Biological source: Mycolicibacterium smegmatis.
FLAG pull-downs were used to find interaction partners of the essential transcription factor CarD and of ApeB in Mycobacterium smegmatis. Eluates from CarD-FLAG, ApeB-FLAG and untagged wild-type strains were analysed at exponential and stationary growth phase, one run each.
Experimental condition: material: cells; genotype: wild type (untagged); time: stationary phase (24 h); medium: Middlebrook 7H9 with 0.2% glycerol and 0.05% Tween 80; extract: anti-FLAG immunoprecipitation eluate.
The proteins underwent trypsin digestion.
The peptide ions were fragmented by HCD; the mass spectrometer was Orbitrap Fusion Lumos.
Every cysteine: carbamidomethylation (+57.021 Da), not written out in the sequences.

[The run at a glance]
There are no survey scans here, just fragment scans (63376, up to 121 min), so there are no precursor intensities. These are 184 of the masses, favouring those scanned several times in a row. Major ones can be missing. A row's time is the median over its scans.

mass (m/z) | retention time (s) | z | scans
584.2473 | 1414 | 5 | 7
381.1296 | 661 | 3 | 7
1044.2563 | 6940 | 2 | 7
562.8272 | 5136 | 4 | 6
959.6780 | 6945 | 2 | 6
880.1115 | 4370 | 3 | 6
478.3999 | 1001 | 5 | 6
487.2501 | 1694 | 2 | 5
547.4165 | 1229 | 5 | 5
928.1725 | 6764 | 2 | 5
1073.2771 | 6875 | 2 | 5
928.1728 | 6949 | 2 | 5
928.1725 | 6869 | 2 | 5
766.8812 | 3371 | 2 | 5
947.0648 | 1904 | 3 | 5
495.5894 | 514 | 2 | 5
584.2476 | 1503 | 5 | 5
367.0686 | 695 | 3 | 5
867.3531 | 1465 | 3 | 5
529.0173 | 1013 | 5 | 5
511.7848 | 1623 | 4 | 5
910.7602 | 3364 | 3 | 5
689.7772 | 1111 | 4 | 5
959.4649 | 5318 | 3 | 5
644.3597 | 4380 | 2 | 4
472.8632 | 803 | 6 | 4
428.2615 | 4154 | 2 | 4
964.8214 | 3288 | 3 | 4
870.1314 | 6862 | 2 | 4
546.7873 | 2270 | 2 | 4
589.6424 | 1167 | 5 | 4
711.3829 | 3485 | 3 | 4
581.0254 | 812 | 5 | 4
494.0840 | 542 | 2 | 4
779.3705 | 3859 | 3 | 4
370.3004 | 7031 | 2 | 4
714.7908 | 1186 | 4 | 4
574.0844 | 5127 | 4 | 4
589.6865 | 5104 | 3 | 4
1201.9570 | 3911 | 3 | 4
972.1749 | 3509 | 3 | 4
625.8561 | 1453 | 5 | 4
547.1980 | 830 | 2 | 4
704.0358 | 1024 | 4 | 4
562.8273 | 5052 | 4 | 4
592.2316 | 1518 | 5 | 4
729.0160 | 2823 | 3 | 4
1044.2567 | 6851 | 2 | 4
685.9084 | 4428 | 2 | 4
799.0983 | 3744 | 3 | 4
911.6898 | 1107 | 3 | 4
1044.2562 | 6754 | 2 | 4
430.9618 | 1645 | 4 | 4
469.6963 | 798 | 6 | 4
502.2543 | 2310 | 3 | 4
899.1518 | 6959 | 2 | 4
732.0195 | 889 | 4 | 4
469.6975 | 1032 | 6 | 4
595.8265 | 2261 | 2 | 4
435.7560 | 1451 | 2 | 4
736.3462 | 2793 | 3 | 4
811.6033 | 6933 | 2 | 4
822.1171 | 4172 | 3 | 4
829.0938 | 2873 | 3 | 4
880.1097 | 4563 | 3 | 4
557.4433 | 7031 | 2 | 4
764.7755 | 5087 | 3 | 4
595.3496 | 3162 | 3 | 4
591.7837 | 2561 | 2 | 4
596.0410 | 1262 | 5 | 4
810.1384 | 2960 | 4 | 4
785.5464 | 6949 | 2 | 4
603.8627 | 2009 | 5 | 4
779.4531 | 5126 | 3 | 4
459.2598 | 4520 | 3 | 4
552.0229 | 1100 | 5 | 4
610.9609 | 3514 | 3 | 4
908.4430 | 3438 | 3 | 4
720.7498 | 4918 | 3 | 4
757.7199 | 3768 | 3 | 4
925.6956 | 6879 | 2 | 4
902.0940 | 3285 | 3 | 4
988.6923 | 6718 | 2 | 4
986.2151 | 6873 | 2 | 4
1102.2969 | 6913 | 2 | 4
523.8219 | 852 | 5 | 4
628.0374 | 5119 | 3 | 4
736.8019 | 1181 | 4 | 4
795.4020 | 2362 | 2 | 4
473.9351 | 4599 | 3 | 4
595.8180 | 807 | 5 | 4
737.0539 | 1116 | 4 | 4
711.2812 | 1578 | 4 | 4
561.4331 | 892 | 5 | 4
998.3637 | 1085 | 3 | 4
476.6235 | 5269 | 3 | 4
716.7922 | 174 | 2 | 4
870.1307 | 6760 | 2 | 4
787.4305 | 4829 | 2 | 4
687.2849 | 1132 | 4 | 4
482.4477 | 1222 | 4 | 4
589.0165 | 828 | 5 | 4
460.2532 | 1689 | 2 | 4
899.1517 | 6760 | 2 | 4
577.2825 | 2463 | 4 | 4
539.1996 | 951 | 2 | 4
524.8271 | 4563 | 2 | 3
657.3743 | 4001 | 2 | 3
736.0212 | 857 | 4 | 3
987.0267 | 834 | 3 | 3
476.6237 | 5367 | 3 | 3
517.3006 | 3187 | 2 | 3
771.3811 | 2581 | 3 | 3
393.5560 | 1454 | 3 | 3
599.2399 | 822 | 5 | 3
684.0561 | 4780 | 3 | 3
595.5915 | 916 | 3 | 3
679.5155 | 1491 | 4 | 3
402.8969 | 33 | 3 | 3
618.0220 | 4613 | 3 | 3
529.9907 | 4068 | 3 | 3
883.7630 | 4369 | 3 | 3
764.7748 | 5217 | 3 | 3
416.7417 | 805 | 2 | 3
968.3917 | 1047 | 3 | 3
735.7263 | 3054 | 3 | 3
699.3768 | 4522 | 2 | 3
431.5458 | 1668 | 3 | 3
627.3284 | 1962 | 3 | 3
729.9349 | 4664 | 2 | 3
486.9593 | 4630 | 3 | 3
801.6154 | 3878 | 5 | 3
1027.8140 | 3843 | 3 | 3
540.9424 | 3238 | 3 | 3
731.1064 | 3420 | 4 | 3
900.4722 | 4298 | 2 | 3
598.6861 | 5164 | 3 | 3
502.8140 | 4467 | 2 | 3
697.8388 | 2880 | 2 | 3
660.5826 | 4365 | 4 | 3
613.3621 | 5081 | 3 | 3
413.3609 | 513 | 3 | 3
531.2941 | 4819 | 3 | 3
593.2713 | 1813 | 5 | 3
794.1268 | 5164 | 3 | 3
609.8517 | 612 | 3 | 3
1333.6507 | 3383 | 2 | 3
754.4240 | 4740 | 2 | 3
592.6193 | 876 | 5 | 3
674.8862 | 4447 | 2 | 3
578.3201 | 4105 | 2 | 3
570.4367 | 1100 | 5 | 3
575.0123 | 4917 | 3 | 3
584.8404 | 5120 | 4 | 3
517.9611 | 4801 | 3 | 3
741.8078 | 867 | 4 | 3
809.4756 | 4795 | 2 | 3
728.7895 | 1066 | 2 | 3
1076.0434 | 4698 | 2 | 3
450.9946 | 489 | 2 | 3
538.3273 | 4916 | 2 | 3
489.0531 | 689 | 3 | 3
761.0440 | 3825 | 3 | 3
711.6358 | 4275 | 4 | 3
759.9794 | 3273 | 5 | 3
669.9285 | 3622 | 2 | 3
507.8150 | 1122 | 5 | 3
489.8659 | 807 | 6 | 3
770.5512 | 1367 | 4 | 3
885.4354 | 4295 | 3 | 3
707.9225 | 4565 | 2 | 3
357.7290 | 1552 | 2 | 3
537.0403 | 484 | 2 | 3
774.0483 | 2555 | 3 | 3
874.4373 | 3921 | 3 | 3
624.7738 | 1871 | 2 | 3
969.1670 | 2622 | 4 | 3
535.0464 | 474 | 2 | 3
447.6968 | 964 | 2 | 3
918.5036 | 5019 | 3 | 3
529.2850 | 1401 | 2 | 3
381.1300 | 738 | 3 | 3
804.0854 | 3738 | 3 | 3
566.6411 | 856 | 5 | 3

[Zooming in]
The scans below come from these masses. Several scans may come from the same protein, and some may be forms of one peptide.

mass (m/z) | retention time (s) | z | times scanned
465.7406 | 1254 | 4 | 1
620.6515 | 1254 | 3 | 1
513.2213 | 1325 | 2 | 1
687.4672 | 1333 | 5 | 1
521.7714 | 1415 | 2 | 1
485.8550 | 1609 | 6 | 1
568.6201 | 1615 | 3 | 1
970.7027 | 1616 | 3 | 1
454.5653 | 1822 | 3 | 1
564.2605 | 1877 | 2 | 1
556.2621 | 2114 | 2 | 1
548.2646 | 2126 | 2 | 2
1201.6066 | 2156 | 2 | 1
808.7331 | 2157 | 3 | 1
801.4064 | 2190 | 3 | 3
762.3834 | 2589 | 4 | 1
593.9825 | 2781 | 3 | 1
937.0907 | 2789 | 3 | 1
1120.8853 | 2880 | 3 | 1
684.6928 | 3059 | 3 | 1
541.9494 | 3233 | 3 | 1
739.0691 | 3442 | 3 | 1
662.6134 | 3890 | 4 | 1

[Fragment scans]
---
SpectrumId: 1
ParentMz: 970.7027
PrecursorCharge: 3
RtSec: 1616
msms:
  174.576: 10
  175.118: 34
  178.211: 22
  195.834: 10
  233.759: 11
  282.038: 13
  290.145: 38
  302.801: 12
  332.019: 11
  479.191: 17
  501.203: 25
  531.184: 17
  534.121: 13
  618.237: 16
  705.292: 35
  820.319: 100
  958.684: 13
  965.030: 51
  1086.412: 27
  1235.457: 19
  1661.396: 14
Call: NRDDGFDHEPFDDDHYDDHYDDR (prob. 0.90)
From: LGFP repeat protein (MSMEG_2739, A0QVY4)
Annotation: b7 = 820.319, p-NH3^3 = 965.030, y2 = 290.145, b6 = 705.292, y1 = 175.118, b9 = 1086.412, b4 = 501.203, y9 = 1235.457, int. DDHY = 531.184, b8^2 = 479.191, y9^2 = 618.237

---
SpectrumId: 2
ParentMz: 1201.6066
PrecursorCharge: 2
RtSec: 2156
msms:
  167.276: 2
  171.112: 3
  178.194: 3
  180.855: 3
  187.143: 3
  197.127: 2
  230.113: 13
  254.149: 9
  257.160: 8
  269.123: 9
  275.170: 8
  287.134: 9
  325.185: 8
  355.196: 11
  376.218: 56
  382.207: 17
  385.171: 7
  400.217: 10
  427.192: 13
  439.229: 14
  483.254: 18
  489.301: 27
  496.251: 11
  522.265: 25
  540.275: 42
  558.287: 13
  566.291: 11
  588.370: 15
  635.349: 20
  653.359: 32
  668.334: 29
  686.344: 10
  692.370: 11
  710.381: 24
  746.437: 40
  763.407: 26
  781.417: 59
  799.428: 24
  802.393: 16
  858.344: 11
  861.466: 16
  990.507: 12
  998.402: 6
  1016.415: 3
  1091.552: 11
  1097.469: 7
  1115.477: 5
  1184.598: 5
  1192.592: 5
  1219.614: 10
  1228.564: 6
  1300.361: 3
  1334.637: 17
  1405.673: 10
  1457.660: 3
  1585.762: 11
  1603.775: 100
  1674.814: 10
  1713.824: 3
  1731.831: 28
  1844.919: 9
Call: LGGATGTLGAPTADQTEDGTVITQK (prob. 0.99)
From: LGFP repeat protein (MSMEG_2739, A0QVY4)
Annotation: y15 = 1603.775, b10-H2O = 781.417, y3 = 376.218, b7-H2O = 540.275, y7 = 746.437, b8-H2O = 653.359, y17 = 1731.831, y4 = 489.301, b9-H2O = 710.381, b10 = 799.428, y12 = 1334.637, b5-H2O = 382.207, y15^2 = 802.393, y8 = 861.466, y5 = 588.370, b6-H2O = 439.229, b7 = 558.287, int. QT = 230.113, y9 = 990.507, y15-H2O = 1585.762, y10 = 1091.552, b5 = 400.217, y16 = 1674.814, y11 = 1219.614, y13 = 1405.673, y18 = 1844.919, int. GGAT = 287.134, y2-H2O = 257.160, y2 = 275.170, int. PTAD = 385.171, p-H2O^2 = 1192.592, b2 = 171.112

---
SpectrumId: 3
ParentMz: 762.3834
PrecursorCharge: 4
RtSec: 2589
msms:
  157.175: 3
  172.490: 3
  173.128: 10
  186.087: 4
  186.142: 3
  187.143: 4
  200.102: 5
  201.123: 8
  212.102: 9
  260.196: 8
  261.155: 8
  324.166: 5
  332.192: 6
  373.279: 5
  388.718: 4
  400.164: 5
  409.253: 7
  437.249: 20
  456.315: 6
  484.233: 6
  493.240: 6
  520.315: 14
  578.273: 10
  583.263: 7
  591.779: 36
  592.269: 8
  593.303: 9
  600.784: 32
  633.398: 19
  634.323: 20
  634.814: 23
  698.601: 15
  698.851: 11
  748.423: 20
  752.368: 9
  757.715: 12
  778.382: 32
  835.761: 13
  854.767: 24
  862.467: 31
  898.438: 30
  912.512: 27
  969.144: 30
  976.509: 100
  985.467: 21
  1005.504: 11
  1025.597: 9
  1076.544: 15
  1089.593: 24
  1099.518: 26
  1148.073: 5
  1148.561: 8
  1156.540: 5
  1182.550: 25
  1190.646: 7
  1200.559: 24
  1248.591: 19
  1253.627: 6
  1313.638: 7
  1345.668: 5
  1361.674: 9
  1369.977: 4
Call: AAGGPMGPLGAKDGDVYKIGDAGGLGQNFAGGK (prob. 0.90)
From: LGFP repeat protein (MSMEG_2739, A0QVY4)
Annotation: y8 = 778.382, y27^3 = 854.767, y14 = 1248.591, y12 = 1076.544, y26^3 = 835.761, y11 = 1005.504, b9 = 752.368, y6 = 593.303, y15 = 1361.674, int. GGP = 212.102, y3 = 261.155, y4 = 332.192, y24^2 = 1148.073, b3 = 200.102, int. AGG = 186.087

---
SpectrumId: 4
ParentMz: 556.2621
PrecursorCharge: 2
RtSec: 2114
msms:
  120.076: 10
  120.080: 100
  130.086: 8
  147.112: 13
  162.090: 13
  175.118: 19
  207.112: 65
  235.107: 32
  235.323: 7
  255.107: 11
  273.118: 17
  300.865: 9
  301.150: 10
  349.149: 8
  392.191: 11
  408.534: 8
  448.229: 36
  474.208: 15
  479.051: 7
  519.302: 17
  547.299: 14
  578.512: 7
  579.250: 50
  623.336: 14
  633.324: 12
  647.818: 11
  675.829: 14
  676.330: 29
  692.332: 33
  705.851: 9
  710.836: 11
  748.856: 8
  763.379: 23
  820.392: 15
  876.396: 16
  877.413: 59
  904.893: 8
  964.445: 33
Call: FSGGAISW(+15.99)DR (prob. 0.70)
From: LGFP repeat protein (MSMEG_2739, A0QVY4), if the peptide is right
Annotation: immonium F = 120.080, a2 = 207.112, y8 = 877.413, y4 = 579.250, y9 = 964.445, y5 = 692.332, b2 = 235.107, y1 = 175.118, y2-NH3 = 273.118, y7 = 820.392, y3-H2O = 474.208, b4 = 349.149

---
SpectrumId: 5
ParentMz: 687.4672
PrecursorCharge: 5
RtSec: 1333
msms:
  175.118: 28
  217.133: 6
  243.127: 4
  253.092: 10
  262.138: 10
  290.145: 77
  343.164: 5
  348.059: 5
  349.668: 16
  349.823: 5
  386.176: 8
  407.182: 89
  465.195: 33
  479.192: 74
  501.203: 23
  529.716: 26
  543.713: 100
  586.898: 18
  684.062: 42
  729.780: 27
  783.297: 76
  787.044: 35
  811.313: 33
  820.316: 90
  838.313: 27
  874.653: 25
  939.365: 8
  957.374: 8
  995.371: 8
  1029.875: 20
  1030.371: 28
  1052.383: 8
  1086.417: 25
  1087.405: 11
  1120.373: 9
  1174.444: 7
Relative to scan 1, this peptide measures about 523.21 Da heavier. The peaks in common include scan 1's b4, b7, b8^2, b9, y1 and y2.
Call: NRDDGFDHEPFDDDHYDDHYDDRHDDR (prob. 0.99)
From: LGFP repeat protein (MSMEG_2739, A0QVY4)
Annotation: b9^2 = 543.713, b7 = 820.316, y6^2 = 407.182, y2 = 290.145, y18^3 = 783.297, b8^2 = 479.192, p-NH3^5 = 684.062, y12^2 = 811.313, y1 = 175.118, b14^2 = 838.313, y11^2 = 729.780, b9 = 1086.417, b4 = 501.203, y13^3 = 586.898, y5^2 = 349.668, int. DH = 253.092, b8 = 957.374, b8-H2O = 939.365, y16^2 = 1052.383, b3 = 386.176, y18^2 = 1174.444

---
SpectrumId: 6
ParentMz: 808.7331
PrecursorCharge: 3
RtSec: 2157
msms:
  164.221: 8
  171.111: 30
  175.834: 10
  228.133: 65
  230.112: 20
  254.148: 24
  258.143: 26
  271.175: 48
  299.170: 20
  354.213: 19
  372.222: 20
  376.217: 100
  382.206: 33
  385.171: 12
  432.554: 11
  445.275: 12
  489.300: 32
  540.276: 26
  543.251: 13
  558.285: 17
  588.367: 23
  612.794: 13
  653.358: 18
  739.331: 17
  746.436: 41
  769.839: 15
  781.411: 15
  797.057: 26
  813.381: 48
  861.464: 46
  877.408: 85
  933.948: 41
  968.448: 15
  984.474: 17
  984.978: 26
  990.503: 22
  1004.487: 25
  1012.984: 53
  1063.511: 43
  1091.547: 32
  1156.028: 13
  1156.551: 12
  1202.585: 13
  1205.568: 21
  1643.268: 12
Compared with scan 2, the neutral mass is about 21.98 Da heavier. Shared peaks include that scan's b7, y3, y4, y5, y7, y8, y9 and y10. Moved by the same mass, divided by the ion's charge: scan 2's y15^2 to 813.381.
Call: LGGATGTLGAPTADQTEDGTVITQK, carrying a sodium ion in place of a proton (+21.982 Da) at an undetermined site (prob. 0.90)
From: LGFP repeat protein (MSMEG_2739, A0QVY4)
Annotation: y3 = 376.217, y17^2 = 877.408, b3 = 228.133, y20^2 = 1012.984, y15^2 = 813.381, a4 = 271.175, y8 = 861.464, y21^2 = 1063.511, y18^2 = 933.948, y7 = 746.436, b5-H2O = 382.206, y10 = 1091.547, y4 = 489.300, b2 = 171.111, b7-H2O = 540.276, y19^2 iso1 = 984.978, y2-NH3 = 258.143, y5 = 588.367, y9 = 990.503, b14 = 1205.568, b4 = 299.170, int. QT = 230.112, b8-H2O = 653.358, y19^2 = 984.474, b7 = 558.285, b10-H2O = 781.411, y11-NH3 = 1202.585

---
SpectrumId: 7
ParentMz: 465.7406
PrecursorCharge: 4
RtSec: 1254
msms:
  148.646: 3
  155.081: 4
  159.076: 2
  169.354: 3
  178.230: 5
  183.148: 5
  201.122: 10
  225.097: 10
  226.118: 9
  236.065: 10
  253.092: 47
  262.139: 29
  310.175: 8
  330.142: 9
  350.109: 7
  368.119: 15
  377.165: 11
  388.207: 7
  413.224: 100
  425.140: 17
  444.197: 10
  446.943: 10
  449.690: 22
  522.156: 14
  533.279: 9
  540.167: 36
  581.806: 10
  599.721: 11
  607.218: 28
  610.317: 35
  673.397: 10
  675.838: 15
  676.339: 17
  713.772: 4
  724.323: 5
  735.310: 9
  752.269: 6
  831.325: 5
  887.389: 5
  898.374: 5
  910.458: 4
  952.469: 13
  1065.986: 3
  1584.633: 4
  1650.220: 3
Call: RAAGGPMGPLGAKDGDVYK (prob. 0.90)
From: LGFP repeat protein (MSMEG_2739, A0QVY4)
Annotation: b5 = 413.224, y12^2 = 610.317, y13^2 iso1 = 676.339, y13^2 = 675.838, y9 = 952.469, y11^2 = 581.806, y10^2 = 533.279, y2 = 310.175, y11^3 = 388.207

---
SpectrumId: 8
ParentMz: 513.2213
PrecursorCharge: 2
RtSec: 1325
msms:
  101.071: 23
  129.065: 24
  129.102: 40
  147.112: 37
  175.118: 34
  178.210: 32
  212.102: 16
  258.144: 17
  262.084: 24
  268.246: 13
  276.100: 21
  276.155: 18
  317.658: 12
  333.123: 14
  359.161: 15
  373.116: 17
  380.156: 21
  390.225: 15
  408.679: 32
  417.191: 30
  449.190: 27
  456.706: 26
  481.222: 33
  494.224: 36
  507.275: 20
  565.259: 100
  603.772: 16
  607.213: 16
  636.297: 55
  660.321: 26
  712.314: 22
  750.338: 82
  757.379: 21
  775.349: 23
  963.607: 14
Call: GAM(+15.99)NAAW(+31.99)EK (prob. 0.90)
From: LGFP repeat protein (MSMEG_2739, A0QVY4)
Annotation: y4 = 565.259, y6 = 750.338, y5 = 636.297, y1-H2O = 129.102, y1 = 147.112, y3 = 494.224, p-CH4SO^2 = 481.222, y7-CH4SO^2 = 417.191, y7^2 = 449.190, b2 = 129.065, int. M(+15.99)N = 262.084, a2 = 101.071, b3 = 276.100, y2 = 276.155, b4-NH3 = 373.116, y2-H2O = 258.144, b3-CH4SO = 212.102, int. AM(+15.99)N = 333.123

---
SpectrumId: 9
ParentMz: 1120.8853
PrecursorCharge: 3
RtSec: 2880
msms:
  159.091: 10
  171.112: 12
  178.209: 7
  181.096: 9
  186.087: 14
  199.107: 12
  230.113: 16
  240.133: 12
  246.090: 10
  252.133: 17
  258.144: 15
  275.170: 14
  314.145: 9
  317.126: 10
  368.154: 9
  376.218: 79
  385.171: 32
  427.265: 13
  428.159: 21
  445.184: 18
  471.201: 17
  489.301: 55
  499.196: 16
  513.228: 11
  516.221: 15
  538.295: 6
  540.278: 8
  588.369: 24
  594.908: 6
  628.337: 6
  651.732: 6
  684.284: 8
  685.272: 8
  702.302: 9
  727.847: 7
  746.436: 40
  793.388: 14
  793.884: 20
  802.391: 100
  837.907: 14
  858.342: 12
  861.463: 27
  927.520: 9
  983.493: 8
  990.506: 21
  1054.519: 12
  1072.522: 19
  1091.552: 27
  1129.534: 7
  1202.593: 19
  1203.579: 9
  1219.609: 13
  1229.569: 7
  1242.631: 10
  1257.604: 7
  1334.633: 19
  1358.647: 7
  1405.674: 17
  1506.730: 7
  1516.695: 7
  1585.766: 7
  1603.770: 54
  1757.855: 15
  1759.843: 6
Compared with scan 2, this peptide measures about 958.44 Da heavier. The peaks in common include scan 2's y8, y9, y10, y11, y12, y13, y15 and y15^2. Moved by the same mass: that scan's b2 to 1129.534 (b11 here), b5 to 1358.647 (b14 here), b10 to 1757.855 (b19 here).
Call: GAMNAAWEKLGGATGTLGAPTADQTEDGTVITQK (prob. 0.99)
From: LGFP repeat protein (MSMEG_2739, A0QVY4)
Annotation: y15^2 = 802.391, y3 = 376.218, y4 = 489.301, y15 = 1603.770, y7 = 746.436, int. PTAD = 385.171, y10 = 1091.552, y8 = 861.463, y5 = 588.369, y9 = 990.506, b5-NH3 = 428.159, y15-NH3^2 = 793.884, y11-NH3 = 1202.593, b10 = 1072.522, y12 = 1334.633, b5 = 445.184, y13 = 1405.674, int. QT = 230.113, b6-NH3 = 499.196, y2-NH3 = 258.144, b19 = 1757.855, b6 = 516.221, y15-H2O^2 = 793.388, y2 = 275.170, int. NA = 186.087, y16^2 = 837.907, y11 = 1219.609, int. PT = 199.107, int. LG = 171.112, int. PTADQ = 513.228, immonium W = 159.091, int. MN = 246.090, int. AMN = 317.126, int. PT-H2O = 181.096, b7 = 702.302, b7-H2O = 684.284, b7-NH3 = 685.272, b11 = 1129.534, b13 = 1257.604, b14 = 1358.647, y15-H2O = 1585.766, y14 = 1506.730

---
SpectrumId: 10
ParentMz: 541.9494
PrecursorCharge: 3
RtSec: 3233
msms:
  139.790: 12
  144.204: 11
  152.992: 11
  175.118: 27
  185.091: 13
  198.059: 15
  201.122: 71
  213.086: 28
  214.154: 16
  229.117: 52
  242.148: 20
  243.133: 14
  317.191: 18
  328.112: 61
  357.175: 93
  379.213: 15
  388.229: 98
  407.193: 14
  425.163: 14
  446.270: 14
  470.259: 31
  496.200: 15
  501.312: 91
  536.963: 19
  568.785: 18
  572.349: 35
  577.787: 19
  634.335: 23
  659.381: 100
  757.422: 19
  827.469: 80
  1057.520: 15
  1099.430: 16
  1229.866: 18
Call: DLQIPDDPASAIAAAR (prob. 0.99)
From: LGFP repeat protein (MSMEG_2739, A0QVY4)
Annotation: y7 = 659.381, y4 = 388.229, b3 = 357.175, y5 = 501.312, y9 = 827.469, a2 = 201.122, int. PDD = 328.112, b2 = 229.117, y6 = 572.349, b4 = 470.259, int. PD = 213.086, y1 = 175.118, y13^2 = 634.335, int. LQ = 242.148, y12^2 = 577.787, y12-H2O^2 = 568.785, y3 = 317.191, int. LQ-CO = 214.154, y11 = 1057.520, int. PDDPA = 496.200, int. PDDP = 425.163, int. PD-CO = 185.091

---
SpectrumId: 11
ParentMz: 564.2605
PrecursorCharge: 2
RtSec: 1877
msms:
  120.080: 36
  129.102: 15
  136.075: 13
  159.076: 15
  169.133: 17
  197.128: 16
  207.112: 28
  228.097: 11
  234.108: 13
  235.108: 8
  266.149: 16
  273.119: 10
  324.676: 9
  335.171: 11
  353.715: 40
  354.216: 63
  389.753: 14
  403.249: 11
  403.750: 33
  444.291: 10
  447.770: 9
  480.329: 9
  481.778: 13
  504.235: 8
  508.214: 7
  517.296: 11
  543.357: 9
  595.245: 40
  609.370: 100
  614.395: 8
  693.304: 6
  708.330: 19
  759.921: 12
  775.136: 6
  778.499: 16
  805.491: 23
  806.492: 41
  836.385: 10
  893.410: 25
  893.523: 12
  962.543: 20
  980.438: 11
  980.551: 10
Call: FSGGAISW(+31.99)DR (prob. 0.80)
From: LGFP repeat protein (MSMEG_2739, A0QVY4), if the peptide is right
Annotation: y4 = 595.245, immonium F = 120.080, a2 = 207.112, y8 = 893.410, y5 = 708.330, y9 = 980.438, y2-NH3 = 273.119, y7 = 836.385, b2 = 235.108, y3 = 508.214

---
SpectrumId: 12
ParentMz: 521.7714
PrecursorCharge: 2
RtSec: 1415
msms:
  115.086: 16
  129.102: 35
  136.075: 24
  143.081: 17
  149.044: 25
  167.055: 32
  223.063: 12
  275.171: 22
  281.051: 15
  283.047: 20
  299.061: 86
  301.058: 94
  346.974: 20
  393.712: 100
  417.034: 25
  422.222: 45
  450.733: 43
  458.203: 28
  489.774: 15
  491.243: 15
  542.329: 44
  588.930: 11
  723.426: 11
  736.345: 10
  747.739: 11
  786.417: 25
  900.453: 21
Call: AAGGPM(+15.99)GPLGAK (prob. 0.90)
From: LGFP repeat protein (MSMEG_2739, A0QVY4)
Annotation: y8^2 = 393.712, y9^2 = 422.222, y6 = 542.329, y10^2 = 450.733, y1-H2O = 129.102, y8 = 786.417, y3 = 275.171, y10 = 900.453, b2 = 143.081, a2 = 115.086, p-CH4SO^2 = 489.774

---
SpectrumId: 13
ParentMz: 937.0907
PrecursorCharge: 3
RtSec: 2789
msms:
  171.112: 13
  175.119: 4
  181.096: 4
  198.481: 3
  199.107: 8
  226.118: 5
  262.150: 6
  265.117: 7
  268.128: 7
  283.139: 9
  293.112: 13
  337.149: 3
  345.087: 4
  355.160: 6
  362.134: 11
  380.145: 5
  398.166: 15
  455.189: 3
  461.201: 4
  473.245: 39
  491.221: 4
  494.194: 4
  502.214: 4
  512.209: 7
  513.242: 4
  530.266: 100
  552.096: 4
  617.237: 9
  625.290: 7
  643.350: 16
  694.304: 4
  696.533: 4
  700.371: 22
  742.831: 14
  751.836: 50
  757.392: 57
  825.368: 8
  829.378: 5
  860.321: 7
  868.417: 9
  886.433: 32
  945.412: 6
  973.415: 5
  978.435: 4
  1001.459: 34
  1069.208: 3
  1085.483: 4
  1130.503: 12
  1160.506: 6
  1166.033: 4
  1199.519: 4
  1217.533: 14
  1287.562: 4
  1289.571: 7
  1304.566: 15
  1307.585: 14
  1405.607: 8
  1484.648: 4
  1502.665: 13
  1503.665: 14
Call: YESVGGPQGDLGFPTSSEDEGGLGPNSR (prob. 0.99)
From: LGFP repeat protein (MSMEG_2739, A0QVY4)
Annotation: y5 = 530.266, y8 = 757.392, y15^2 = 751.836, y4 = 473.245, y10 = 1001.459, y9 = 886.433, y7 = 700.371, y6 = 643.350, y13 = 1304.566, int. PQGD = 398.166, y12 = 1217.533, b13 = 1307.585, y15-H2O^2 = 742.831, y15 iso1 = 1503.665, int. LG = 171.112, b2 = 293.112, y15 = 1502.665, y11 = 1130.503, b3-H2O = 362.134, y9-H2O = 868.417, int. GPQ = 283.139, int. PTSSED = 617.237, y14 = 1405.607, int. PT = 199.107, y16^2 = 825.368, a2 = 265.117, b13-H2O = 1289.571, b12 = 1160.506, y2 = 262.150, int. PQ = 226.118, b3 = 380.145, int. PT-H2O = 181.096, int. PTSSE = 502.214, b11-H2O = 1085.483, y24^2 = 1166.033, y5-NH3 = 513.242, y1 = 175.119, y12-H2O = 1199.519, y15-H2O = 1484.648, b4-H2O = 461.201, y14-H2O^2 = 694.304

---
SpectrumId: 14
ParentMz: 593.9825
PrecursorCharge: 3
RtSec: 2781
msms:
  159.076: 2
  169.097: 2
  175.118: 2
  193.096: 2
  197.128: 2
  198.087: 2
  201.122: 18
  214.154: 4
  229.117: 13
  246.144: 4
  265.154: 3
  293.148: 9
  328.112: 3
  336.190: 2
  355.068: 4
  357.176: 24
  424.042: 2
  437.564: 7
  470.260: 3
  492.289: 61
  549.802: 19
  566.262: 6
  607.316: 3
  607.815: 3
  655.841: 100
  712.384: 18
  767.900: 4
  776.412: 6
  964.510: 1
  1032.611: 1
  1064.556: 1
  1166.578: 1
Against scan 10, this peptide measures about 156.10 Da heavier. The peaks in common include that scan's b2, b3, b4 and y1. Moved by the same mass, divided by the ion's charge: that scan's y12^2 to 655.841 (y13^2 here), y13^2 to 712.384 (y14^2 here).
Call: DLQIPDDPASAIAAARR (prob. 0.90)
From: LGFP repeat protein (MSMEG_2739, A0QVY4)
Annotation: y13^2 = 655.841, y10^2 = 492.289, b3 = 357.176, y11^2 = 549.802, a2 = 201.122, y14^2 = 712.384, b2 = 229.117, y15^2 = 776.412, y15-NH3^2 = 767.900, y12^2 iso1 = 607.815, y12^2 = 607.316, b4 = 470.260, int. PDD = 328.112, y1 = 175.118, int. AS = 159.076, int. PA = 169.097

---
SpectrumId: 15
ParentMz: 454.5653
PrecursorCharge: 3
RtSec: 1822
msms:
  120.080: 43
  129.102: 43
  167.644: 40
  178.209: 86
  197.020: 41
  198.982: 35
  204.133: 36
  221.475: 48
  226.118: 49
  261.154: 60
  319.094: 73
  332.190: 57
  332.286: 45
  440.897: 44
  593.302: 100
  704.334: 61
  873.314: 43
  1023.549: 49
Against scan 3, this peptide measures about 1684.83 Da lighter. Shared peaks include scan 3's y3, y4 and y6.
Call: IGDAGGLGQNFAGGK (prob. 0.90)
From: LGFP repeat protein (MSMEG_2739, A0QVY4)
Annotation: y6 = 593.302, y7-NH3 = 704.334, y3 = 261.154, y4 = 332.190, immonium F = 120.080, y1-H2O = 129.102, y2 = 204.133

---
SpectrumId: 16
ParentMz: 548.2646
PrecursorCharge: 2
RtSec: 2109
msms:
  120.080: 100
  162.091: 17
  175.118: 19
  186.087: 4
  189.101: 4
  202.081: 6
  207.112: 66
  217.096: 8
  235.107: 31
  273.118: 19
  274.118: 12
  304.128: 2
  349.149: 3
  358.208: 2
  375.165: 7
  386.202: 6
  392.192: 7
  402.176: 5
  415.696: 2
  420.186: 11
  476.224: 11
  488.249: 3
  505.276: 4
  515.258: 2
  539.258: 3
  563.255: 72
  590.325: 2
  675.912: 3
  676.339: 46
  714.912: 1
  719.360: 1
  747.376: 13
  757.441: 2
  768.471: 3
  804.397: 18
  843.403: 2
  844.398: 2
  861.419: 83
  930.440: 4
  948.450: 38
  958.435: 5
Call: FSGGAISWDR (prob. 0.99)
From: LGFP repeat protein (MSMEG_2739, A0QVY4)
Annotation: immonium F = 120.080, y8 = 861.419, y4 = 563.255, a2 = 207.112, y5 = 676.339, y9 = 948.450, b2 = 235.107, y2-NH3 = 273.118, y1 = 175.118, y7 = 804.397, y6 = 747.376, b3-H2O = 274.118, y3 = 476.224, b5 = 420.186, b2-H2O = 217.096, a5 = 392.192, int. SGG = 202.081, b5-H2O = 402.176, y9-H2O = 930.440, int. GGA = 186.087, b4 = 349.149, p-H2O^2 = 539.258, y8-NH3 = 844.398, b6-H2O = 515.258, y8-H2O = 843.403

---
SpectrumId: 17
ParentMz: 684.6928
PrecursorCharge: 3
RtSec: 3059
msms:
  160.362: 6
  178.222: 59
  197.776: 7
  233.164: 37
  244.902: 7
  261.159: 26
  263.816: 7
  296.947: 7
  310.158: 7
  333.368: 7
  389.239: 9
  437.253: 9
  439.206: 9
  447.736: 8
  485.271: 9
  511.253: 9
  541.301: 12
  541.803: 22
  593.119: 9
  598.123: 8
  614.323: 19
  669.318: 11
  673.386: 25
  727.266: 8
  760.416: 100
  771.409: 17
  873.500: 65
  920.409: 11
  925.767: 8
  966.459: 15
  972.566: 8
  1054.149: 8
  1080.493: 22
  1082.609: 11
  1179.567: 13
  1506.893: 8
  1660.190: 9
Call: IFYSPETGANVISGQVLEK (prob. 0.90)
From: LGFP repeat protein (MSMEG_2739, A0QVY4)
Annotation: y7 = 760.416, y8 = 873.500, a2 = 233.164, b2 = 261.159, y6 = 673.386, b10 = 1080.493, y15^2 = 771.409, b9 = 966.459, b11 = 1179.567, y3 = 389.239, b4 = 511.253, y8^2 = 437.253, y9 = 972.566

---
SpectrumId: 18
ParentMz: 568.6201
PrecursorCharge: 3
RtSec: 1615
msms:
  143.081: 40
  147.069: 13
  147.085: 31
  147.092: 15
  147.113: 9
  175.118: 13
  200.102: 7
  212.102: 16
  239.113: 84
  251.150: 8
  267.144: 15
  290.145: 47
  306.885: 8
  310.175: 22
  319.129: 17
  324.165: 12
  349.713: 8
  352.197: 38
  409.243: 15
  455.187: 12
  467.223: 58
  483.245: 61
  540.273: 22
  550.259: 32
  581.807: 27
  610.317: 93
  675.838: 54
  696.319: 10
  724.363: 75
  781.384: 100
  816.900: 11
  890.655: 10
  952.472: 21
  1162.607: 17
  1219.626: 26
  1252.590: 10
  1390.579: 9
Against scan 7, this peptide measures about 156.09 Da lighter. Shared peaks include that scan's y2, y9, y11^2, y12^2 and y13^2.
Call: AAGGPMGPLGAKDGDVYK (prob. 0.99)
From: LGFP repeat protein (MSMEG_2739, A0QVY4)
Annotation: y16^2 = 781.384, y12^2 = 610.317, b4-H2O = 239.113, y14^2 = 724.363, y13^2 = 675.838, b2 = 143.081, y11^2 = 581.807, y12 = 1219.626, y2 = 310.175, y9 = 952.472, y11 = 1162.607, int. GGP = 212.102, y3 = 409.243, y17^2 = 816.900, y6 = 696.319, y1 = 147.113, b3 = 200.102

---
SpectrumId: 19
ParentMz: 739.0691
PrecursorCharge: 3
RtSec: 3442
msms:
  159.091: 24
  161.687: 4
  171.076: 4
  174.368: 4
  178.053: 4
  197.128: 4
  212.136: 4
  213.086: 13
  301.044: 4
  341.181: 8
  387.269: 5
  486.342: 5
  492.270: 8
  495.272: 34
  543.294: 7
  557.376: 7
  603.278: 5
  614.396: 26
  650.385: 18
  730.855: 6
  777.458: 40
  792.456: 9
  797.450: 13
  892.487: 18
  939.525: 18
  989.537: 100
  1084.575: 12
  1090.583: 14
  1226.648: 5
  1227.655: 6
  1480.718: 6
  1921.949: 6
Call: AAPDKPVIFWTPDYGAVIVR (prob. 0.99)
From: LGFP repeat protein (MSMEG_2739, A0QVY4)
Annotation: y9 = 989.537, y7 = 777.458, y9^2 = 495.272, y6 = 614.396, immonium W = 159.091, int. PDKPVI = 650.385, b9 = 939.525, y8 = 892.487, y10 = 1090.583, int. PD = 213.086, b8 = 792.456, int. PDK = 341.181, y5 = 557.376, b11 iso1 = 1227.655, int. PDYGAV = 603.278, y3 = 387.269, b11 = 1226.648, y4 = 486.342, int. PV = 197.128, a3 = 212.136

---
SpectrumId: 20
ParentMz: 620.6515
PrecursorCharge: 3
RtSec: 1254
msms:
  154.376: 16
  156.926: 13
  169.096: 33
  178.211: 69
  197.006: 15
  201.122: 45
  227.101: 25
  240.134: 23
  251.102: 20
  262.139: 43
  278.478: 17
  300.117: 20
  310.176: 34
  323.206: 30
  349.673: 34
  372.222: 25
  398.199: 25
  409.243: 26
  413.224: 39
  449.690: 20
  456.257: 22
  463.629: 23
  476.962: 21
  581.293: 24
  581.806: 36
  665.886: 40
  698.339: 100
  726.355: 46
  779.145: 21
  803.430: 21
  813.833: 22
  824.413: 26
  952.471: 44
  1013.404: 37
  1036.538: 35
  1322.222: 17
The same neutral mass as scan 7, in a different charge state and at about the same time. Shared peaks include scan 7's b5, y2, y9 and y11^2.
Call: RAAGGPMGPLGAKDGDVYK (prob. 0.90)
From: LGFP repeat protein (MSMEG_2739, A0QVY4)
Annotation: b8 = 698.339, b16^2 = 726.355, y9 = 952.471, b5 = 413.224, y11^2 = 581.806, b12 = 1036.538, b8^2 = 349.673, y2 = 310.176, y7 = 824.413, y3 = 409.243, b9^2 = 398.199, y5 = 581.293

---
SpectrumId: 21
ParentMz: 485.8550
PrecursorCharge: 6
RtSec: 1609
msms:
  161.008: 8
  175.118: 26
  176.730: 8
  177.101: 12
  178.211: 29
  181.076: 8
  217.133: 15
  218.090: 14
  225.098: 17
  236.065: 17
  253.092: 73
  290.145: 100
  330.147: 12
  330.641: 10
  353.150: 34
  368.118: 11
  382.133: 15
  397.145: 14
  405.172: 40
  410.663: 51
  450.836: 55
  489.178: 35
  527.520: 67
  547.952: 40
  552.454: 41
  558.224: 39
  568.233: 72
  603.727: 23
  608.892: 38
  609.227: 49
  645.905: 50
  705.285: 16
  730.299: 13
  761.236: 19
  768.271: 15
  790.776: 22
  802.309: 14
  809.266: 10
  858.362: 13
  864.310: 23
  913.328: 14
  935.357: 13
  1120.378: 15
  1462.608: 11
The same neutral mass as scan 1, at another charge and at about the same time. The peaks in common include that scan's b6, y1 and y2.
Call: NRDDGFDHEPFDDDHYDDHYDDR (prob. 0.99)
From: LGFP repeat protein (MSMEG_2739, A0QVY4)
Annotation: y2 = 290.145, int. DH = 253.092, y4 = 568.233, y12^3 = 527.520, y10^3 = 450.836, b7^2 = 410.663, y9-H2O^2 = 609.227, y3 = 405.172, b5 = 558.224, y14^3 = 608.892, y11^3 = 489.178, b6^2 = 353.150, y1 = 175.118, y13^2 = 864.310, y12^2 = 790.776, int. DH-CO = 225.098, b6 = 705.285, int. DHE = 382.133, b7-H2O = 802.309, int. DDH = 368.118

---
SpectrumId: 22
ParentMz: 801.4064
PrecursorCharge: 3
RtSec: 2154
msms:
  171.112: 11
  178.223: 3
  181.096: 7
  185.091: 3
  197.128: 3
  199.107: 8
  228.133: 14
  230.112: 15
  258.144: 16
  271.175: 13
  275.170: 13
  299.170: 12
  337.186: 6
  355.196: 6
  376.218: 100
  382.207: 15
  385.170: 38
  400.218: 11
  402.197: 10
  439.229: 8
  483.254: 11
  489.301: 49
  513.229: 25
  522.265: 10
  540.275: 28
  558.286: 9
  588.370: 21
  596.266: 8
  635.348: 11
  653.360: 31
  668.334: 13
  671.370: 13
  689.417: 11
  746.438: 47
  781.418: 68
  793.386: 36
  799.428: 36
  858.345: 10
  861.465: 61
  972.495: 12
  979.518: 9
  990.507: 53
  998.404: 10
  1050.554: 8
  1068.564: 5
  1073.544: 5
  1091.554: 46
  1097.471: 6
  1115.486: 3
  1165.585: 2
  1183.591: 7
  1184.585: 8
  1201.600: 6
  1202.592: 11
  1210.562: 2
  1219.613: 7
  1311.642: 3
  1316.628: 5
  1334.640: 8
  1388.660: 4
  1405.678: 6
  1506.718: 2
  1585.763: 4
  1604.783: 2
Same neutral mass as scan 2, at another charge and at about the same time. The peaks in common include that scan's y5, y7, y8, y9, y10, y11, y12 and y13.
Call: LGGATGTLGAPTADQTEDGTVITQK (prob. 0.99)
From: LGFP repeat protein (MSMEG_2739, A0QVY4)
Annotation: y3 = 376.218, b10-H2O = 781.418, y8 = 861.465, y9 = 990.507, y4 = 489.301, y7 = 746.438, y10 = 1091.554, int. PTAD = 385.170, b10 = 799.428, y15-H2O^2 = 793.386, b8-H2O = 653.360, b7-H2O = 540.275, int. PTADQ = 513.229, y5 = 588.370, y2-NH3 = 258.144, b5-H2O = 382.207, int. QT = 230.112, b3 = 228.133, a4 = 271.175, y2 = 275.170, b8 = 671.370, b4 = 299.170, y9-H2O = 972.495, y6 = 689.417, b2 = 171.112, y11-NH3 = 1202.592, b5 = 400.218, b7 = 558.286, b12-H2O = 979.518, int. PT = 199.107, b6-H2O = 439.229, b14 iso1 = 1184.585, y12 = 1334.640, b13-H2O = 1050.554, b14 = 1183.591, int. PT-H2O = 181.096, y11 = 1219.613, y13 = 1405.678, y11-H2O = 1201.600, b13 = 1068.564, y10-H2O = 1073.544, y12-H2O = 1316.628, y15-H2O = 1585.763, y13-NH3 = 1388.660, b15 = 1311.642, y14 = 1506.718, b14-H2O = 1165.585

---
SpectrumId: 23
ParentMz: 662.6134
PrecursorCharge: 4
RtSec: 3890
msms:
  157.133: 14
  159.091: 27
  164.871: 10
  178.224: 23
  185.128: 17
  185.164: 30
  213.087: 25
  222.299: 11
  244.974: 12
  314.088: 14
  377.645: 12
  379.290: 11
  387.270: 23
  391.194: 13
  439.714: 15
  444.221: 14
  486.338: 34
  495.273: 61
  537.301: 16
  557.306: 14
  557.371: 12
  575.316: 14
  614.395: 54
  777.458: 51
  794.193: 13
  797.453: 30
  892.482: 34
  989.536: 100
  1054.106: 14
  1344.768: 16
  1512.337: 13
Compared with scan 19, the neutral mass is about 432.24 Da heavier. Recurring here: that scan's y3, y4, y5, y6, y7, y8, y9 and y9^2.
Call: IATFAAPDKPVIFWTPDYGAVIVR (prob. 0.90)
From: LGFP repeat protein (MSMEG_2739, A0QVY4)
Annotation: y9 = 989.536, y9^2 = 495.273, y6 = 614.395, y7 = 777.458, y8 = 892.482, y4 = 486.338, immonium W = 159.091, int. PD = 213.087, y3 = 387.270, b2 = 185.128, int. PDKPV = 537.301, b6 = 575.316, b6-H2O = 557.306, a2 = 157.133, int. ATFA = 391.194, y5 = 557.371

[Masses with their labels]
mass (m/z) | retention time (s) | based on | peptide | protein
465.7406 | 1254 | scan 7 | RAAGGPMGPLGAKDGDVYK | LGFP repeat protein (A0QVY4)
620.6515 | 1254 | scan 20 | RAAGGPMGPLGAKDGDVYK | LGFP repeat protein (A0QVY4)
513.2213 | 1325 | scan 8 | GAM(+15.99)NAAW(+31.99)EK | LGFP repeat protein (A0QVY4)
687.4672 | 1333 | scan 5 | NRDDGFDHEPFDDDHYDDHYDDRHDDR | LGFP repeat protein (A0QVY4)
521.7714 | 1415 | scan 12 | AAGGPM(+15.99)GPLGAK | LGFP repeat protein (A0QVY4)
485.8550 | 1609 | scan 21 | NRDDGFDHEPFDDDHYDDHYDDR | LGFP repeat protein (A0QVY4)
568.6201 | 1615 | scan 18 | AAGGPMGPLGAKDGDVYK | LGFP repeat protein (A0QVY4)
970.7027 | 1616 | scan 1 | NRDDGFDHEPFDDDHYDDHYDDR | LGFP repeat protein (A0QVY4)
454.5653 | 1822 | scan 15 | IGDAGGLGQNFAGGK | LGFP repeat protein (A0QVY4)
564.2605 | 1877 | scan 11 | FSGGAISW(+31.99)DR (uncertain) | LGFP repeat protein (A0QVY4), if the peptide is right
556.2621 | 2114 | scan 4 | FSGGAISW(+15.99)DR (uncertain) | LGFP repeat protein (A0QVY4), if the peptide is right
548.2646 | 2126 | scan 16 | FSGGAISWDR | LGFP repeat protein (A0QVY4)
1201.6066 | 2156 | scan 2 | LGGATGTLGAPTADQTEDGTVITQK | LGFP repeat protein (A0QVY4)
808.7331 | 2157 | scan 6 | LGGATGTLGAPTADQTEDGTVITQK with a sodium ion in place of a proton (+21.982 Da) (unlocalised) | LGFP repeat protein (A0QVY4)
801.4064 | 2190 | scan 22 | LGGATGTLGAPTADQTEDGTVITQK | LGFP repeat protein (A0QVY4)
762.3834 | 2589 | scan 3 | AAGGPMGPLGAKDGDVYKIGDAGGLGQNFAGGK | LGFP repeat protein (A0QVY4)
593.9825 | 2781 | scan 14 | DLQIPDDPASAIAAARR | LGFP repeat protein (A0QVY4)
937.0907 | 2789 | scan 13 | YESVGGPQGDLGFPTSSEDEGGLGPNSR | LGFP repeat protein (A0QVY4)
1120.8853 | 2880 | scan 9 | GAMNAAWEKLGGATGTLGAPTADQTEDGTVITQK | LGFP repeat protein (A0QVY4)
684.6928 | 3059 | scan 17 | IFYSPETGANVISGQVLEK | LGFP repeat protein (A0QVY4)
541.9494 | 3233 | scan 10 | DLQIPDDPASAIAAAR | LGFP repeat protein (A0QVY4)
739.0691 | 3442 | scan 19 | AAPDKPVIFWTPDYGAVIVR | LGFP repeat protein (A0QVY4)
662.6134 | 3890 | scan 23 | IATFAAPDKPVIFWTPDYGAVIVR | LGFP repeat protein (A0QVY4)

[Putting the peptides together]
- Scans 1, 2, 3, 5, 6, 7, 8, 9, 10, 12, 13, 14, 15, 16, 17, 18, 19, 20, 21, 22 and 23: 17 peptides of LGFP repeat protein (MSMEG_2739, A0QVY4). These scans cover residues 214-378 and 455-481 of its 811 residues. Scans 4 and 11 may belong here too.